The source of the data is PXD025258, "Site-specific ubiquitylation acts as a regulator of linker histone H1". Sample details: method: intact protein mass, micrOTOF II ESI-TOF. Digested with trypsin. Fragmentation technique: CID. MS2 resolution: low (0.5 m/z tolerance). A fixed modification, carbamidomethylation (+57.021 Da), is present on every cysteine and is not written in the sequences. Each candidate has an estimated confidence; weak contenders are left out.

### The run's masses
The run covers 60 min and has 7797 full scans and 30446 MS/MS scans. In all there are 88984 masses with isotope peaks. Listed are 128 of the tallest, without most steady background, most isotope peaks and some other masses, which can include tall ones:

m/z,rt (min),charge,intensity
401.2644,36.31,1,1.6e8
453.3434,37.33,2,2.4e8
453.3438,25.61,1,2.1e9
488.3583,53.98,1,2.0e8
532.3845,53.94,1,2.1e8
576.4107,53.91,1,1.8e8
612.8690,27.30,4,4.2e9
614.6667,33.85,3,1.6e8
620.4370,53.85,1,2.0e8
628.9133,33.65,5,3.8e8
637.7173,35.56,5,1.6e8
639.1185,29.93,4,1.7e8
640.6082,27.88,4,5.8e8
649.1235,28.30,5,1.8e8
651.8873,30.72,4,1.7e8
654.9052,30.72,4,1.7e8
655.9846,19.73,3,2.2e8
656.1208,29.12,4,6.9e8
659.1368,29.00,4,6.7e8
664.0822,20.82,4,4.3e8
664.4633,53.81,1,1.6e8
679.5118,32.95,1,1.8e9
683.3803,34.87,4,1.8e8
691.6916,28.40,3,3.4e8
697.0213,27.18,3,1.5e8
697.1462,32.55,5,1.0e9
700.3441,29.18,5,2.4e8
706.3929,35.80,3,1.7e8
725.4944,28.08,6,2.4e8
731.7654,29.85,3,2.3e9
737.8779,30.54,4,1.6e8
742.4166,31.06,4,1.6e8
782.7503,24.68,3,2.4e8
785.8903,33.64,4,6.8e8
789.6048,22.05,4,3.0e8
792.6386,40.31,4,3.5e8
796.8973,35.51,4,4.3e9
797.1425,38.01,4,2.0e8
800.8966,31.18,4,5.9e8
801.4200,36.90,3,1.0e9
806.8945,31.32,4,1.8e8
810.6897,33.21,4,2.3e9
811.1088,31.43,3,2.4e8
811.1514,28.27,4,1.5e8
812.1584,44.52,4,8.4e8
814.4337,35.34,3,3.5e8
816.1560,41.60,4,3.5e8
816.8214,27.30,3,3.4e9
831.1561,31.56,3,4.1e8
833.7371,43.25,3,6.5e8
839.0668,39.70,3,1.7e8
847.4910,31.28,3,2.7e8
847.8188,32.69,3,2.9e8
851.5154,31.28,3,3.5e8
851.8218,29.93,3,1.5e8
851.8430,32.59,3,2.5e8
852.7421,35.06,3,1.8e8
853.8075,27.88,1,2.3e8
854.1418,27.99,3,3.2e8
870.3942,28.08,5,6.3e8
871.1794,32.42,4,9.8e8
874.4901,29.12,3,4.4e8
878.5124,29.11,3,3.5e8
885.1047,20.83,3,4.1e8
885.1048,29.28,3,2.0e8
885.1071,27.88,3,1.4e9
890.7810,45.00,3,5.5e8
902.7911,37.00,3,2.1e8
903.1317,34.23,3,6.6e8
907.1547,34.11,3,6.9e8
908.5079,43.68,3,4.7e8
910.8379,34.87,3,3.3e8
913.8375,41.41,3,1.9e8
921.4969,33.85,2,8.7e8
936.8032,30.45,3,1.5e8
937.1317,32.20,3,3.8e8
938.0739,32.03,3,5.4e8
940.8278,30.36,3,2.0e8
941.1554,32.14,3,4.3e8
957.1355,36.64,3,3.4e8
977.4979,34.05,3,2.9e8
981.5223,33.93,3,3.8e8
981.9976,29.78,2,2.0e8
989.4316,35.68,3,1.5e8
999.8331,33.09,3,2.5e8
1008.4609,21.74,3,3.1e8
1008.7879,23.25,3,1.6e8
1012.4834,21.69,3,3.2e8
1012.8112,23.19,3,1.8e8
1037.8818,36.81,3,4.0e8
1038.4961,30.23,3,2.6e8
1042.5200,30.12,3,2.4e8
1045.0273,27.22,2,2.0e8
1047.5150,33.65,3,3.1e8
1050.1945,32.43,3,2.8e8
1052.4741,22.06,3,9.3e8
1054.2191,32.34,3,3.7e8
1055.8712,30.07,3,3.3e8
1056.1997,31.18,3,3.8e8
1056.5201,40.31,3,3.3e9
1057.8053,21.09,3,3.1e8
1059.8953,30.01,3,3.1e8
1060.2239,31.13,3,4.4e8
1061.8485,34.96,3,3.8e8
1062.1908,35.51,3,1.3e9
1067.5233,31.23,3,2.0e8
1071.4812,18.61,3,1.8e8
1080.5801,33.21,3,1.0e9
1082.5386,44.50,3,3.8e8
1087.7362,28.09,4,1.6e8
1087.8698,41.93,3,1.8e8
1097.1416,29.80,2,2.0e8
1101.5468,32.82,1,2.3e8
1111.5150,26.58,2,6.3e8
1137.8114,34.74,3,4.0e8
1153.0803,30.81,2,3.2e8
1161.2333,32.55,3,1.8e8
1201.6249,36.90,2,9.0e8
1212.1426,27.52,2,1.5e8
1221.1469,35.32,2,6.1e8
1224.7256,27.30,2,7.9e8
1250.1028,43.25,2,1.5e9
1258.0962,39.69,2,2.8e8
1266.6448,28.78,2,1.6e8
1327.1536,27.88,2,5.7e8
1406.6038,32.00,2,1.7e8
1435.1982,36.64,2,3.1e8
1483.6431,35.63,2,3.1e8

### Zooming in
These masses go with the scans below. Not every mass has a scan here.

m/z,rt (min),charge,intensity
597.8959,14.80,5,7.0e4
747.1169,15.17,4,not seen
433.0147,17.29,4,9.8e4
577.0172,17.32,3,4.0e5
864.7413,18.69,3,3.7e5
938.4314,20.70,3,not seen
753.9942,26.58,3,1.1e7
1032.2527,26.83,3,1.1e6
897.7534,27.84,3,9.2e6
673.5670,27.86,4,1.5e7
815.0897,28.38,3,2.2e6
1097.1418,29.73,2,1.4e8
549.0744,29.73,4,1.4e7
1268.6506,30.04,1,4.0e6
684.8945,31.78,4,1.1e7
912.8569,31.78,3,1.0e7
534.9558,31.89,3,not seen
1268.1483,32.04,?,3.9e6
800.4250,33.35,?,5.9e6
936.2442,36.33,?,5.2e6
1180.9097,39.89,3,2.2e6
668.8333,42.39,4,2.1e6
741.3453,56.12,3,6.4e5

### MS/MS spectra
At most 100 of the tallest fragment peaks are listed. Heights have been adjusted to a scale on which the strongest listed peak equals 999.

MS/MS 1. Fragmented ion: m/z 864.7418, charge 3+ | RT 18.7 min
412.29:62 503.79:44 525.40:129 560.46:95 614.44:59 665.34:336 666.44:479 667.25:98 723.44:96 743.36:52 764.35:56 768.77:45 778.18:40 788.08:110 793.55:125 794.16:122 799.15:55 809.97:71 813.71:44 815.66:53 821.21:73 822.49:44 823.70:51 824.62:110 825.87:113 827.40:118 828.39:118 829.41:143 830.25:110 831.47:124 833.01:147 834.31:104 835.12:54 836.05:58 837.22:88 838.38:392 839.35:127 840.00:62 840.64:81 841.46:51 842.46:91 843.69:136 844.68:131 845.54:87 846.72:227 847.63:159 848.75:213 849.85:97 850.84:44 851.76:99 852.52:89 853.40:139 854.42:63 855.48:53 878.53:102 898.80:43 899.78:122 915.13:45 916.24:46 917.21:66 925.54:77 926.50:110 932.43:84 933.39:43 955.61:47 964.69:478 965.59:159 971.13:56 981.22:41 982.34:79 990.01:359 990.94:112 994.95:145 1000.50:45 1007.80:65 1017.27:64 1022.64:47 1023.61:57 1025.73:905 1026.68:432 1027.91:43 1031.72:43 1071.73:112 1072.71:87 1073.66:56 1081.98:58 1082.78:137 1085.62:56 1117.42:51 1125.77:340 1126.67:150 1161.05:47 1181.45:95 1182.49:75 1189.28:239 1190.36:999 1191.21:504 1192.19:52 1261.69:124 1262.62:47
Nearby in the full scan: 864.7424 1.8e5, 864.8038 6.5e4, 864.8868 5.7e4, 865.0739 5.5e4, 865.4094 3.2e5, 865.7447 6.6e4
Matched peaks: 1190.36: y22++, 1025.73: y19++, 666.44: y13++, 964.69: b17++, 990.01: y18++, 1125.77: y21++, 665.34: y7+, 853.40: b8-H2O+, 1261.69: b11+, 788.08: y15++, 878.53: y9+, 723.44: y14++, 560.46: y11++, 925.54: y17++, 614.44: b6+, 1081.98: y20++, 764.35: y8+, 743.36: b7+, 1262.62: b11+ isotope, 915.13: b16++, 1000.50: b9-H2O+
Proposed sequence: NVESIAEQM[Oxidation]ENPDLKNVGSSTGEK (0.99)

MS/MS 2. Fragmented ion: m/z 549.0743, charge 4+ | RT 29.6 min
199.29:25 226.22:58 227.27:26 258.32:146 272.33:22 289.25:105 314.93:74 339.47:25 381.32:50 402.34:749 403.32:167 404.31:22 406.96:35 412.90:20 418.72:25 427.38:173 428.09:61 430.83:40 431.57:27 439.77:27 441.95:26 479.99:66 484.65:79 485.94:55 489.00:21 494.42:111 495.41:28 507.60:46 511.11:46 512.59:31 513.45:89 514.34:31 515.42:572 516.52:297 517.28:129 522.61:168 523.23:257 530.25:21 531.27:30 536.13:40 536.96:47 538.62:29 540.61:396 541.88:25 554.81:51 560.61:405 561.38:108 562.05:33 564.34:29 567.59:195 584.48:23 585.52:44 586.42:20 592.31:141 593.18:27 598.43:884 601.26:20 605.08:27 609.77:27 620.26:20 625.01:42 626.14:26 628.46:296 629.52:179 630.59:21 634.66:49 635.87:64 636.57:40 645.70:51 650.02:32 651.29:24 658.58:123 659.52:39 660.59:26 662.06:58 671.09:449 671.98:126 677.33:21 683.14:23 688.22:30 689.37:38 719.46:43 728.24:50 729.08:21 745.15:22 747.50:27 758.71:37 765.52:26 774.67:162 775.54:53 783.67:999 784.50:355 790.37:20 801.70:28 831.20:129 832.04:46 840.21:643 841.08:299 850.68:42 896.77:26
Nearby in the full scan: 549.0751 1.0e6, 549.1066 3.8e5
Matched peaks: 783.67: b15++, 402.34: y3+, 840.21: b16++, 515.42: y4+, 671.09: b13++, 628.46: y5+, 567.59: y15+++, 427.38: y7++, 403.32: y3+ isotope, 774.67: b15-H2O++, 258.32: y4++, 831.20: b16-H2O++, 658.58: y11++, 494.42: b5+, 289.25: y2+, 381.32: b4+, 495.41: b5+ isotope, 765.52: b8+
Proposed sequence: PVALIPSSIPHEVPQILINR (0.99)

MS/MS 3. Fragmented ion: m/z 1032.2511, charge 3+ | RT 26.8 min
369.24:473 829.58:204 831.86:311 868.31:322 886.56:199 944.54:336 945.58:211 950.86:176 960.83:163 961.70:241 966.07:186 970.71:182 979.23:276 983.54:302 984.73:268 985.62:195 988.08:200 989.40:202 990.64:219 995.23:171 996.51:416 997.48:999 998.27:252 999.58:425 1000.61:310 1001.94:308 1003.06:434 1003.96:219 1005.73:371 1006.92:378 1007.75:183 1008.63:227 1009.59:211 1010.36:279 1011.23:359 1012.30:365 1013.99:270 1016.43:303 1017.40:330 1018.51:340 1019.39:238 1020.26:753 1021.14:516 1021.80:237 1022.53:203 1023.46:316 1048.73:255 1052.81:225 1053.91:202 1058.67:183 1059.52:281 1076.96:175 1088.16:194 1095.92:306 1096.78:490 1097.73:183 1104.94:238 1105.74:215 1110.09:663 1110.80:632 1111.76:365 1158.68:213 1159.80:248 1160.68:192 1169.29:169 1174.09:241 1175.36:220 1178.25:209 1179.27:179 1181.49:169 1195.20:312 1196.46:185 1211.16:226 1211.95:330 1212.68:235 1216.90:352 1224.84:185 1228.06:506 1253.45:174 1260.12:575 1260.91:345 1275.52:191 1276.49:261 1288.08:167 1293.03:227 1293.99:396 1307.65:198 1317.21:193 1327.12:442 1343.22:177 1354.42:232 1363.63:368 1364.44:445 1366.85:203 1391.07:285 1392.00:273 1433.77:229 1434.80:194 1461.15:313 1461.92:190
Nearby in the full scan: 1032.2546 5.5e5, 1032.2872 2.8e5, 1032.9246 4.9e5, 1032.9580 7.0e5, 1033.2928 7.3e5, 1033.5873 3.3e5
Matched peaks: no assignments
Proposed sequence: no confident match

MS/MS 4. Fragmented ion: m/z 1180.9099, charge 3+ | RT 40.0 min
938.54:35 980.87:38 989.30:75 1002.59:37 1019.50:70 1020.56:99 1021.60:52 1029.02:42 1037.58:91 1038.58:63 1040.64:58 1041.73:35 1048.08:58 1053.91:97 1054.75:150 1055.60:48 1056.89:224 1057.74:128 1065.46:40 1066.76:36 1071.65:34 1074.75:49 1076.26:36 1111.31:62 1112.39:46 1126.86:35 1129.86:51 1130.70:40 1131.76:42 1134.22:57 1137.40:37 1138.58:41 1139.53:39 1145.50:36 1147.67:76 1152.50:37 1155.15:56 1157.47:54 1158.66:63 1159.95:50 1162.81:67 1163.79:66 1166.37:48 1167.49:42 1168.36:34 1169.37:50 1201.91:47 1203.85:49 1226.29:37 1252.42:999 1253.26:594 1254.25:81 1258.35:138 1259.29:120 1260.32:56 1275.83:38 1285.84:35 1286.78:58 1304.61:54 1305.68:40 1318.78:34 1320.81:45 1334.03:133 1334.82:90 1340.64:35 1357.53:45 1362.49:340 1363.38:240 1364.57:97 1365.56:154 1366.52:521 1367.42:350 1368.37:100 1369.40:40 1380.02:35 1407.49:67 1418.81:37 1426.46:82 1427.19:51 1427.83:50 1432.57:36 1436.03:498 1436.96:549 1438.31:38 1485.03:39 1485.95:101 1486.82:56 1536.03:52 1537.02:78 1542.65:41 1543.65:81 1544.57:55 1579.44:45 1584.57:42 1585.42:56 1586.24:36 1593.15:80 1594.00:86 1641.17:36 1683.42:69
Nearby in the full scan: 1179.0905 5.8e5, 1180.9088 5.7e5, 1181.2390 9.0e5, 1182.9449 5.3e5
Matched peaks: 1252.42: y23++, 1436.03: y26++, 1362.49: y25++, 1054.75: y18++, 1334.03: y24++, 1020.56: b10-NH3+, 1037.58: b10+, 1593.15: y29++, 1038.58: b10+ isotope, 1040.64: y9+, 1021.60: b10-NH3+ isotope, 1041.73: y9+ isotope
Proposed sequence: AQGVNTVFGYPGGAIMPVYDALYDGGVEHLLCR selected as M+1 (0.80)

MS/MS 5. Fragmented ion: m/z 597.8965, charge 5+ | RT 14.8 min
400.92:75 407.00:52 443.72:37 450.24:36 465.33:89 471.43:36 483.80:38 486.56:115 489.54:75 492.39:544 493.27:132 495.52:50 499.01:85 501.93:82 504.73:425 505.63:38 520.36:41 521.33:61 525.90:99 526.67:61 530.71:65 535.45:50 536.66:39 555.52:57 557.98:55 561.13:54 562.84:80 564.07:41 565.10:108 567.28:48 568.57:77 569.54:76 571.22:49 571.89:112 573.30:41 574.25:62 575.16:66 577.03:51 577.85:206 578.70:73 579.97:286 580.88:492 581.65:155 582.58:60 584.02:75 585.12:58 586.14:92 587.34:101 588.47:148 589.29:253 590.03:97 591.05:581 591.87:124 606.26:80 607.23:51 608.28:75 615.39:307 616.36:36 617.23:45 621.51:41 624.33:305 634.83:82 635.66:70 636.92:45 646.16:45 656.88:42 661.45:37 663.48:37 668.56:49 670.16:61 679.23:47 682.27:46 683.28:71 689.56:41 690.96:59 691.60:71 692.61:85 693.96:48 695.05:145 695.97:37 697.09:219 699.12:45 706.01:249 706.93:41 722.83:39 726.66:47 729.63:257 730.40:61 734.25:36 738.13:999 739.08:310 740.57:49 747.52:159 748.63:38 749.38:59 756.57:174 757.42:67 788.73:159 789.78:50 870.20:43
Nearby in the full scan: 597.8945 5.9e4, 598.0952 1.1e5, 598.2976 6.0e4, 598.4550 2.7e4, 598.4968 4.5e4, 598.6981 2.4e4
Matched peaks: 738.13: y13++, 492.39: y13+++, 504.73: b14+++, 624.33: b12++, 706.01: b13++, 756.57: b14++, 747.52: b14-H2O++, 788.73: y14++, 501.93: b9++, 749.38: y7+, 450.24: y4+
Proposed sequence: HAVIHNQSN[Deamidated]GSTYTPLQHIHNGQGAFR (0.75); else HAVIHN[Deamidated]QSNGSTYTPLQHIHNGQGAFR (0.10); else HAVIHNQ[Deamidated]SNGSTYTPLQHIHNGQGAFR (0.10)
Too few site-determining ions to place the modification firmly.

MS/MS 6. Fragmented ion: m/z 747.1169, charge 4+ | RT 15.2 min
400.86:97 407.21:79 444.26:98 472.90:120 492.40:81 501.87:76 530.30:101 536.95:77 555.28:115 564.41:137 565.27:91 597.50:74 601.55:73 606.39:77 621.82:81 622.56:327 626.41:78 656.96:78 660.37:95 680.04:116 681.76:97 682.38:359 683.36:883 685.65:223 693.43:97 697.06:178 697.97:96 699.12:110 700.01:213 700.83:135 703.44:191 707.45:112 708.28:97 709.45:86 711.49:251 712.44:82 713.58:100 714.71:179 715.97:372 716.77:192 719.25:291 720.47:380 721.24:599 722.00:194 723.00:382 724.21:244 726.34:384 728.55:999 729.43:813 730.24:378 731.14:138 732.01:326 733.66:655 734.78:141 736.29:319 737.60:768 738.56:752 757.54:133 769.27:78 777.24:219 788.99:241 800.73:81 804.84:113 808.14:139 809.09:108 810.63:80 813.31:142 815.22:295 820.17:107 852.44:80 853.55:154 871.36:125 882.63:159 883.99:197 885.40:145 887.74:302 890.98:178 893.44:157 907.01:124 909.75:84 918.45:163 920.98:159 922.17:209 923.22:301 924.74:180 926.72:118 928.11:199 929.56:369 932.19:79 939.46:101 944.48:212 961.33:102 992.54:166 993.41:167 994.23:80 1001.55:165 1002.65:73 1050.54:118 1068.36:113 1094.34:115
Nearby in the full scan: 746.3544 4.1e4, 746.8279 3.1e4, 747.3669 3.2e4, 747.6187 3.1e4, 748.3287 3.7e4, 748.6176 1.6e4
Matched peaks: no assignments
Proposed sequence: unidentified

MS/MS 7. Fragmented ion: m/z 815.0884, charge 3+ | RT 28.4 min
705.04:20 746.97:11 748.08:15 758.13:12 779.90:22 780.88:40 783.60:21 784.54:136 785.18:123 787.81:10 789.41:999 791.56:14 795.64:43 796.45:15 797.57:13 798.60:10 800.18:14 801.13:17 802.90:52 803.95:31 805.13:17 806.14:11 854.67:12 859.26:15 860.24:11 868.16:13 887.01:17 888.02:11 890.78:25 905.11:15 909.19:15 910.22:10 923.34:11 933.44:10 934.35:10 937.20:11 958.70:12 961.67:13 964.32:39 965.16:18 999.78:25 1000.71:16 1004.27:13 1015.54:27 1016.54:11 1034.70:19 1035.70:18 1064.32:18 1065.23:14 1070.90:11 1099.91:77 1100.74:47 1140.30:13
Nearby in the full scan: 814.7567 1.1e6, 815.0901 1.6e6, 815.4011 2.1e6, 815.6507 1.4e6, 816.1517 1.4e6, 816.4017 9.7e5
Matched peaks: 964.32: y18++, 890.78: y17++, 999.78: y19++, 705.04: b13++
Proposed sequence: IMAEAFDVACSGRPGPVLVDIPK selected as M+1 (0.75)

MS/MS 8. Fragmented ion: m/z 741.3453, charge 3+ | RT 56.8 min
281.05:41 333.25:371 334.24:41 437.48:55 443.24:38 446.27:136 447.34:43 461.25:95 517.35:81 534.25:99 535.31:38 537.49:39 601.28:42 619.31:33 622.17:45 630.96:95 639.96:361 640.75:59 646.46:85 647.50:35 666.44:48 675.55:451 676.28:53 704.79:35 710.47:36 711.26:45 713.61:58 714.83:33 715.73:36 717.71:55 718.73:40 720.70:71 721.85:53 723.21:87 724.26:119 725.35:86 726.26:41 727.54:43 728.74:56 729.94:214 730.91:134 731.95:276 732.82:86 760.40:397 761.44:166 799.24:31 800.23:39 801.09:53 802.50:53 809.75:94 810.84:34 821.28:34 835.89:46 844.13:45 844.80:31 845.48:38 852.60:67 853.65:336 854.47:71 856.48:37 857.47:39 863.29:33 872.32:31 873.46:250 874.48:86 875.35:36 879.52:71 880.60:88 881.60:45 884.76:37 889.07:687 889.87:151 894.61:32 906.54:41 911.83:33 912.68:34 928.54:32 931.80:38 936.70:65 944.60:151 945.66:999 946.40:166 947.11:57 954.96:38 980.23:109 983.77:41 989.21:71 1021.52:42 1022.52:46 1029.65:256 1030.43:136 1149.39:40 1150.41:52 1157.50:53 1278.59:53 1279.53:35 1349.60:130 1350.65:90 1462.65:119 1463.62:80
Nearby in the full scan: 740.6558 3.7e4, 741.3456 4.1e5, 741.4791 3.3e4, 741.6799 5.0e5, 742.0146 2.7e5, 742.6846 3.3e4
Matched peaks: 945.66: b20++, 889.07: b19++, 675.55: b15++, 760.40: y7+, 333.25: y3+, 639.96: b14++, 853.65: b18++, 731.95: b16++, 1029.65: b22-H2O++, 873.46: y8+, 761.44: y7+ isotope, 944.60: y9+, 446.27: y4+, 1349.60: b15+, 1462.65: b16+, 980.23: b21-H2O++, 630.96: b14-H2O++, 461.25: b6+, 1350.65: b15+ isotope, 874.48: y8+ isotope, 646.46: y6+, 517.35: y5+, 1463.62: b16+ isotope, 802.50: y15++, 1278.59: b14+, 447.34: y4+ isotope, 1021.52: b12+, 1149.39: b13+, 954.96: y18++, 443.24: b6-H2O+, 856.48: y8-NH3+, 1279.53: b14+ isotope, 647.50: y6+ isotope, 619.31: b8+
Proposed sequence: AGGAGFGTDGDDQEAINEAISVK (0.99)

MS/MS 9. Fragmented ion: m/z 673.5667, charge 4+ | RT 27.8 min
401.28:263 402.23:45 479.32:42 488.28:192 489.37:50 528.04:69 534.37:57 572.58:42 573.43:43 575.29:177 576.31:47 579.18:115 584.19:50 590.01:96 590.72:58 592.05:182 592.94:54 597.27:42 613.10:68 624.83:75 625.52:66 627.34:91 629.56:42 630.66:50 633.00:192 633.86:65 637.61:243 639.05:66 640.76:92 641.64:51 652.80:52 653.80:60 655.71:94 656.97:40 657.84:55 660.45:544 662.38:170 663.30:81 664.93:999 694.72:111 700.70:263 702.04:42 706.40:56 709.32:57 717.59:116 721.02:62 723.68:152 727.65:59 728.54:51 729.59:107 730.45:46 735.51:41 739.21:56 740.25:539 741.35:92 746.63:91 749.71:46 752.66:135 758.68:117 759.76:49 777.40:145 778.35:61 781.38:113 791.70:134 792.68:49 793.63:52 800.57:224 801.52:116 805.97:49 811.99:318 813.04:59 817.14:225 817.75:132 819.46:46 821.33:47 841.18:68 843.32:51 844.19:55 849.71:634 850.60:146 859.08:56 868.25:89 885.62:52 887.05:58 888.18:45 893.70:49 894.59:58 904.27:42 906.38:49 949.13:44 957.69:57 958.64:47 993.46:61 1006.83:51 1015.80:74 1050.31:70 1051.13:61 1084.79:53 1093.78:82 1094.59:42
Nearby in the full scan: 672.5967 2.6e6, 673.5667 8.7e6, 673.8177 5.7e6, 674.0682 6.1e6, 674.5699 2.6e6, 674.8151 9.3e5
Matched peaks: 849.71: b15++, 401.28: y3+, 800.57: b14++, 488.28: y4+, 575.29: y5+, 662.38: y6+, 777.40: y7+, 579.18: y16+++, 868.25: y16++, 1093.78: b20-H2O++, 663.30: y6+ isotope, 778.35: y7+ isotope, 993.46: y9+, 489.37: y4+ isotope, 906.38: y8+, 576.31: y5+ isotope, 819.46: y15++, 402.23: y3+ isotope
Proposed sequence: ELAYLSELPPTPLHVSEDSSSPER + a calcium ion in place of two protons (+37.947 Da) (site open) (0.90)

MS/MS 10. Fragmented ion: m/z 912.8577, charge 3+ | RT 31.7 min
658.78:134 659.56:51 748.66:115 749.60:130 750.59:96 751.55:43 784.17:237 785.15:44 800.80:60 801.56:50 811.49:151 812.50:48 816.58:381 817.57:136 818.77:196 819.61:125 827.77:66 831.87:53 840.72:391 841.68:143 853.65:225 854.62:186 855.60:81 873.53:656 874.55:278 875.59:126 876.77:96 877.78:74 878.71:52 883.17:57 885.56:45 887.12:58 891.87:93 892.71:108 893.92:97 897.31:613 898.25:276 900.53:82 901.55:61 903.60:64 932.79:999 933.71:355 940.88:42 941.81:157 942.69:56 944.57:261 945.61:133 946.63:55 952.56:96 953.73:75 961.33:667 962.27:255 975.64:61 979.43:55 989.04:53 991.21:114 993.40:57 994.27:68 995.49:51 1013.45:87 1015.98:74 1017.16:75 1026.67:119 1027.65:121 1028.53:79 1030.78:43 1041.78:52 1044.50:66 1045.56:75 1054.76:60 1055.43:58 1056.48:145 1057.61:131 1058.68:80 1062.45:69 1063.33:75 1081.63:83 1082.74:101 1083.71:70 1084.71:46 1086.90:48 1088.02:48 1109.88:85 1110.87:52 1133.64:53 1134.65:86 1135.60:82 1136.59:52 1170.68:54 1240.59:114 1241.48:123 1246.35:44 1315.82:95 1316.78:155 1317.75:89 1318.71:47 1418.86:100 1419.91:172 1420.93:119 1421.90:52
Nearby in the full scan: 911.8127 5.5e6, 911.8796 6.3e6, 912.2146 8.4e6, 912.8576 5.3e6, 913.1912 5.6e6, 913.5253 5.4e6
Matched peaks: 932.79: b18++, 961.33: b19++, 873.53: y9+, 897.31: b17++, 840.72: b16++, 816.58: y8+, 944.57: y10+, 784.17: b15++, 817.57: y8+ isotope, 945.61: y10+ isotope, 1057.61: y11+, 748.66: b14++, 1109.88: b22++, 1058.68: y11+ isotope, 1170.68: y12+, 1246.35: b25++
Proposed sequence: LGVEHLVALGHQQIALLAGPLSSVSAR (0.99)

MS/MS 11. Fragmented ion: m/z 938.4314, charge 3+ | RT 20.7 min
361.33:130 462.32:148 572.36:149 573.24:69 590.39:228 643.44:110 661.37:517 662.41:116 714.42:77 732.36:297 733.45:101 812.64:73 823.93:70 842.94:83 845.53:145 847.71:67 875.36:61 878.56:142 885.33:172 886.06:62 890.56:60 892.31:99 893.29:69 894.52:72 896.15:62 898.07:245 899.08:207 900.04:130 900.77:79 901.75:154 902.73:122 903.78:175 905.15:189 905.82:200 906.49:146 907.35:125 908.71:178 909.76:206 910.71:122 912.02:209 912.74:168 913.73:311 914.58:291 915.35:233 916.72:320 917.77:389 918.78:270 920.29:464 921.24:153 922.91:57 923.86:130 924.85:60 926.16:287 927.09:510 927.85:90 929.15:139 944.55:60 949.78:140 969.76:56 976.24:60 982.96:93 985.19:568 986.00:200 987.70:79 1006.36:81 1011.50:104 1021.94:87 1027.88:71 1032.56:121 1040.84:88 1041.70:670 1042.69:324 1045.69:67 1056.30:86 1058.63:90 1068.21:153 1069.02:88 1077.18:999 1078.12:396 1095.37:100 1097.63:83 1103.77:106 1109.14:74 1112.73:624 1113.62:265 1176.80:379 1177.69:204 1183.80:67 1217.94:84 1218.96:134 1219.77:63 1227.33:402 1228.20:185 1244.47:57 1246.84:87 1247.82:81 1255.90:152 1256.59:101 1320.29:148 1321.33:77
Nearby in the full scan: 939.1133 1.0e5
Matched peaks: no assignments
Proposed sequence: no confident match

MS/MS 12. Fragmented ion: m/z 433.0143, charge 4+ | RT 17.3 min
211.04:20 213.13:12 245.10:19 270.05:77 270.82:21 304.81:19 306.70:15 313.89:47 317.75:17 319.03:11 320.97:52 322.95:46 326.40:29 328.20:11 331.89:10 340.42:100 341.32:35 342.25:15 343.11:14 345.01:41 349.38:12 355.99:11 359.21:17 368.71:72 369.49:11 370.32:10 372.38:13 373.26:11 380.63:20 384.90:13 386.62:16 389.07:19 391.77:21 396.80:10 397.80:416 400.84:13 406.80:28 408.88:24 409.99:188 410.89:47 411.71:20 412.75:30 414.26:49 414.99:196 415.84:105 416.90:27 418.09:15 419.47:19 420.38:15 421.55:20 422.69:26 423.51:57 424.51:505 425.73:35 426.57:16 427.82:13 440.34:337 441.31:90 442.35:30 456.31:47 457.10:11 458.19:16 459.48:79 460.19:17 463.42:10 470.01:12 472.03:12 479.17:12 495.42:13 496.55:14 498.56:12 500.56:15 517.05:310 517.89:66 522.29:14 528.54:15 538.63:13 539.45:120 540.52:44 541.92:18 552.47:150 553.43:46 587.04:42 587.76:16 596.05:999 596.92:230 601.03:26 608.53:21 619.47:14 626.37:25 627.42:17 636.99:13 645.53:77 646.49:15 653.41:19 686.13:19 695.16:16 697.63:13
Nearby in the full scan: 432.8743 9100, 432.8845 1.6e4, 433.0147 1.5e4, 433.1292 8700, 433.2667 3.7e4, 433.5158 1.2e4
Matched peaks: 596.05: y11++, 397.80: y11+++ or b8-H2O++, 440.34: b4+, 517.05: y9++, 409.99: y7++, 552.47: y10++, 539.45: b5+, 340.42: b7-H2O++, 441.31: b4+ isotope, 459.48: y8++, 645.53: y12++, 540.52: b5+ isotope, 626.37: b6+
Proposed sequence: KVLVVSADVYRPAAIK (0.99)

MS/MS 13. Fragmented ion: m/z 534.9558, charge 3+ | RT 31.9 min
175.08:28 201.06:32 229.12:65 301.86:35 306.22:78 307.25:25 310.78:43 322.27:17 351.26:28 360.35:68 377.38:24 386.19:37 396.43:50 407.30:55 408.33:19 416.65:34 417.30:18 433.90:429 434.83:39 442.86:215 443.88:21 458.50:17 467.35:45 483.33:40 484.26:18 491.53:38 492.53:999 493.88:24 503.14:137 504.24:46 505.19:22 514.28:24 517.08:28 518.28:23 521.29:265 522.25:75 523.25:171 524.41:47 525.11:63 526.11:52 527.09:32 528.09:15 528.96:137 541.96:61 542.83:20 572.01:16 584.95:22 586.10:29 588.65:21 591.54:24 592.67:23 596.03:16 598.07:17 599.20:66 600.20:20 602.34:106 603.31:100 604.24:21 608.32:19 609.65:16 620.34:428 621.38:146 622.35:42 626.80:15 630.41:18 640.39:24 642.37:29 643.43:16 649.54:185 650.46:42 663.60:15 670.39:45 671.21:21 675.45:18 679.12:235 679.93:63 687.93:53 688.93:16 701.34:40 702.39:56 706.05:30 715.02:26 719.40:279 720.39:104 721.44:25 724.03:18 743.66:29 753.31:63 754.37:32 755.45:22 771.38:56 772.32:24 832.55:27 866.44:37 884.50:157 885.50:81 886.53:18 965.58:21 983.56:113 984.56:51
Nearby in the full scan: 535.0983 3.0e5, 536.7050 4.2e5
Matched peaks: 492.53: b10++, 433.90: b9-H2O++, 620.34: y5+, 719.40: y6+, 521.29: y4+, 679.12: y13-H2O++, 442.86: b9++, 649.54: b13++, 884.50: b9+, 621.38: y5+ isotope, 528.96: p-H2O+++, 503.14: y9++, 983.56: b10+, 602.34: y5-H2O+, 720.39: y6+ isotope, 885.50: b9+ isotope, 306.22: y2+, 522.25: y4+ isotope, 229.12: b2+, 771.38: b8+, 702.39: y6-NH3+, 407.30: y3+, 687.93: y13++, 984.56: b10+ isotope, 467.35: y8++, 670.39: b7+, 175.08: y1+, 832.55: y7+, 772.32: b8+ isotope, 671.21: b7+ isotope, 965.58: b10-H2O+, 408.33: y3+ isotope
Proposed sequence: VEGEALATLVVNTMR (0.99)

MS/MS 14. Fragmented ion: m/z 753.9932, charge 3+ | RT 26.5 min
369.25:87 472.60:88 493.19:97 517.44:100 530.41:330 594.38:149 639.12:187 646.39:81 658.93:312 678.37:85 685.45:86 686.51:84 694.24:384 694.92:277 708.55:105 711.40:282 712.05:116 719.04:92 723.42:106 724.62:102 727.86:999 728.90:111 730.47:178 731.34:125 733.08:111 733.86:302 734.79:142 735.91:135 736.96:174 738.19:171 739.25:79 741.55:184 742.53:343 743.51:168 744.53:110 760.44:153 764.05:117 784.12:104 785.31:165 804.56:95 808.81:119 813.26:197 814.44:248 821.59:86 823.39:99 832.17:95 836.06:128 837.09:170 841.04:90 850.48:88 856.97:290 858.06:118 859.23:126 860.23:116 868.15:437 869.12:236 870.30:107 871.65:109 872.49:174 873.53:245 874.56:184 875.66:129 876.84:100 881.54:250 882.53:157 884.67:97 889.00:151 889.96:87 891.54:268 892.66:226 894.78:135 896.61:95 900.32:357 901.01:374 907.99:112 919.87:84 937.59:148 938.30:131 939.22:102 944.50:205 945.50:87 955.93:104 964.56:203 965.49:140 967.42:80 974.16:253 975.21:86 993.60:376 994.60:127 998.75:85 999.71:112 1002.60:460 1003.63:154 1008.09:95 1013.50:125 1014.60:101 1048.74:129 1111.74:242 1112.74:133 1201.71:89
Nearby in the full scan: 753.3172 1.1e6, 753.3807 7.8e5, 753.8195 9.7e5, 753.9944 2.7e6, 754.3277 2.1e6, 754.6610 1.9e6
Relative to scan 8, the neutral mass is about 37.94 Da heavier. Shared peaks include scan 8's y5+, y6+, y7+, y8+ and y9+. Shifted by that mass, divided by the ion's charge: scan 8's b15++ to 694.24, b19++ to 907.99, b20++ to 964.56, y15++ to 821.59, y18++ to 974.16.
Matched peaks: 1002.60: y19++, 694.24: b15++, 993.60: y19-H2O++, 900.32: y17++, 530.41: b12++, 658.93: b14++ or y12++, 974.16: y18++, 873.53: y8+, 944.50: y9+, 964.56: b20++, 760.44: y7+, 594.38: b13++, 764.05: y14++, 907.99: b19++, 517.44: y5+, 1008.09: b21++, 1201.71: y11+, 945.50: y9+ isotope, 821.59: y15++, 646.39: y6+
Proposed sequence: AGGAGFGTDGDDQEAINEAISVK, carrying a calcium ion in place of two protons (+37.947 Da) at an undetermined site (0.90)

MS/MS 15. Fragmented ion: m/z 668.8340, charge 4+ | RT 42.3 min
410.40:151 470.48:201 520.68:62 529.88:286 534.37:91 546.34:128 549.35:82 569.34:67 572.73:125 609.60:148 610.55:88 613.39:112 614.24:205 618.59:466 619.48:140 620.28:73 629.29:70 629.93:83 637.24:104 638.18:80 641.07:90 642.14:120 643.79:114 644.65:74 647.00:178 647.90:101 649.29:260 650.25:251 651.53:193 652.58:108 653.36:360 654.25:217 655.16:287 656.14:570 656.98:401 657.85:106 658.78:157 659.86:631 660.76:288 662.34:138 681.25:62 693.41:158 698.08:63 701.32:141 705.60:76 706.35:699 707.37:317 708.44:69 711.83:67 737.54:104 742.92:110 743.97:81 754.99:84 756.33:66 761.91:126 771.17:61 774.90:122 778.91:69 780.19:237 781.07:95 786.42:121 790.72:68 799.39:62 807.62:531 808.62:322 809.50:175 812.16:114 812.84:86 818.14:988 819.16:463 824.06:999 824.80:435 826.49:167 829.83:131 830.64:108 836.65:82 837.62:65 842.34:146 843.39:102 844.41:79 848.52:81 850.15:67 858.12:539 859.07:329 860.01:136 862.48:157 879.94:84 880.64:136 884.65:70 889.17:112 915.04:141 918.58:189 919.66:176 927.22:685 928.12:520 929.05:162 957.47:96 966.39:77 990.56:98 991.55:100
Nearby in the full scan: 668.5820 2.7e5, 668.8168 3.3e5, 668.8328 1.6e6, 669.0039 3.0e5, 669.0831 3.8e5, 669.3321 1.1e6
Matched peaks: no assignments
Proposed sequence: unassigned

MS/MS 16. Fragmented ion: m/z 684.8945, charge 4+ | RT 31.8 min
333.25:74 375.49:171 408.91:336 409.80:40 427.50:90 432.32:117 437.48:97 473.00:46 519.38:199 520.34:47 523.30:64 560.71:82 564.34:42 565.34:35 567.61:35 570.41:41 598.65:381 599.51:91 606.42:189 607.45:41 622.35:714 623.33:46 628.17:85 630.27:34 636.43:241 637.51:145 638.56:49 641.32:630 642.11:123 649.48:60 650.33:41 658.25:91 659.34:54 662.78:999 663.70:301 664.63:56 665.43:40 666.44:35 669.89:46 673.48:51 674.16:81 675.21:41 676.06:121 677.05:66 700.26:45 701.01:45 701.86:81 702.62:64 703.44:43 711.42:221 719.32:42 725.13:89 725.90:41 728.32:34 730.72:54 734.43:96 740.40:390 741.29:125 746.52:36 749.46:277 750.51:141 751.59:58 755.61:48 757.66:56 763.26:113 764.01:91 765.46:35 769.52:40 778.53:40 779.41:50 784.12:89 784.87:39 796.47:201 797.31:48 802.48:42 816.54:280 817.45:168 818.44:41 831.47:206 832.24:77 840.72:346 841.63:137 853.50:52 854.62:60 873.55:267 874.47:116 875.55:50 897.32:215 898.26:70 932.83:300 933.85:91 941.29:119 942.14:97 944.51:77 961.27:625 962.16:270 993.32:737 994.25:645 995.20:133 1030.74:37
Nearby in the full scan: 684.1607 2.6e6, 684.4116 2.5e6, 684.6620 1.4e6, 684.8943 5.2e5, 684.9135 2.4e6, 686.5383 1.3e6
Same neutral mass as scan 10, at another charge and at about the same time. Recurring here: scan 10's b15++, b16++, b17++, b18++, b19++, y8+, y9+ and y10+.
Matched peaks: 622.35: b18+++, 641.32: b19+++, 961.27: b19++, 740.40: b22+++, 598.65: b17+++, 840.72: b16++, 408.91: y8++, 932.83: b18++, 816.54: y8+, 873.55: y9+, 897.32: b17++, 519.38: y5+, 606.42: y6+, 817.45: y8+ isotope, 432.32: y4+, 874.47: y9+ isotope, 437.48: y9++, 784.12: b15++, 628.17: b12++, 944.51: y10+, 333.25: y3+, 649.48: b6+, 520.34: y5+ isotope, 607.45: y6+ isotope
Proposed sequence: LGVEHLVALGHQQIALLAGPLSSVSAR (0.99)

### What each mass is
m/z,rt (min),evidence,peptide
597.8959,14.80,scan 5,HAVIHNQSN[Deamidated]GSTYTPLQHIHNGQGAFR (site uncertain)
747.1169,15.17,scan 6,unlabelled
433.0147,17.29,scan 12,KVLVVSADVYRPAAIK
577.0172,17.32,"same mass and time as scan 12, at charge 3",KVLVVSADVYRPAAIK
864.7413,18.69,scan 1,NVESIAEQM[Oxidation]ENPDLKNVGSSTGEK
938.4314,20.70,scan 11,unlabelled
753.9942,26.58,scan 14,"AGGAGFGTDGDDQEAINEAISVK and a calcium ion in place of two protons (+37.947 Da), position not fixed by the fragments"
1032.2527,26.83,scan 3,unlabelled
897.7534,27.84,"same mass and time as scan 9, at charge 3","ELAYLSELPPTPLHVSEDSSSPER plus a calcium ion in place of two protons (+37.947 Da), site not determined"
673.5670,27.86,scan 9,ELAYLSELPPTPLHVSEDSSSPER with a calcium ion in place of two protons (+37.947 Da) (unlocalised)
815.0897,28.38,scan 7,IMAEAFDVACSGRPGPVLVDIPK selected as M+1 (uncertain)
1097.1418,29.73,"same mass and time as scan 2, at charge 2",PVALIPSSIPHEVPQILINR
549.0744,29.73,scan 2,PVALIPSSIPHEVPQILINR
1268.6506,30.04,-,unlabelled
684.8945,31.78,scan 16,LGVEHLVALGHQQIALLAGPLSSVSAR
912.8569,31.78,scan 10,LGVEHLVALGHQQIALLAGPLSSVSAR
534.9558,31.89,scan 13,VEGEALATLVVNTMR
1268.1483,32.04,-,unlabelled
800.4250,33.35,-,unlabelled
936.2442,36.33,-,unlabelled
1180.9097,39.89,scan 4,AQGVNTVFGYPGGAIMPVYDALYDGGVEHLLCR selected as M+1 (uncertain)
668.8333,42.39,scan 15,unlabelled
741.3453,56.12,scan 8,AGGAGFGTDGDDQEAINEAISVK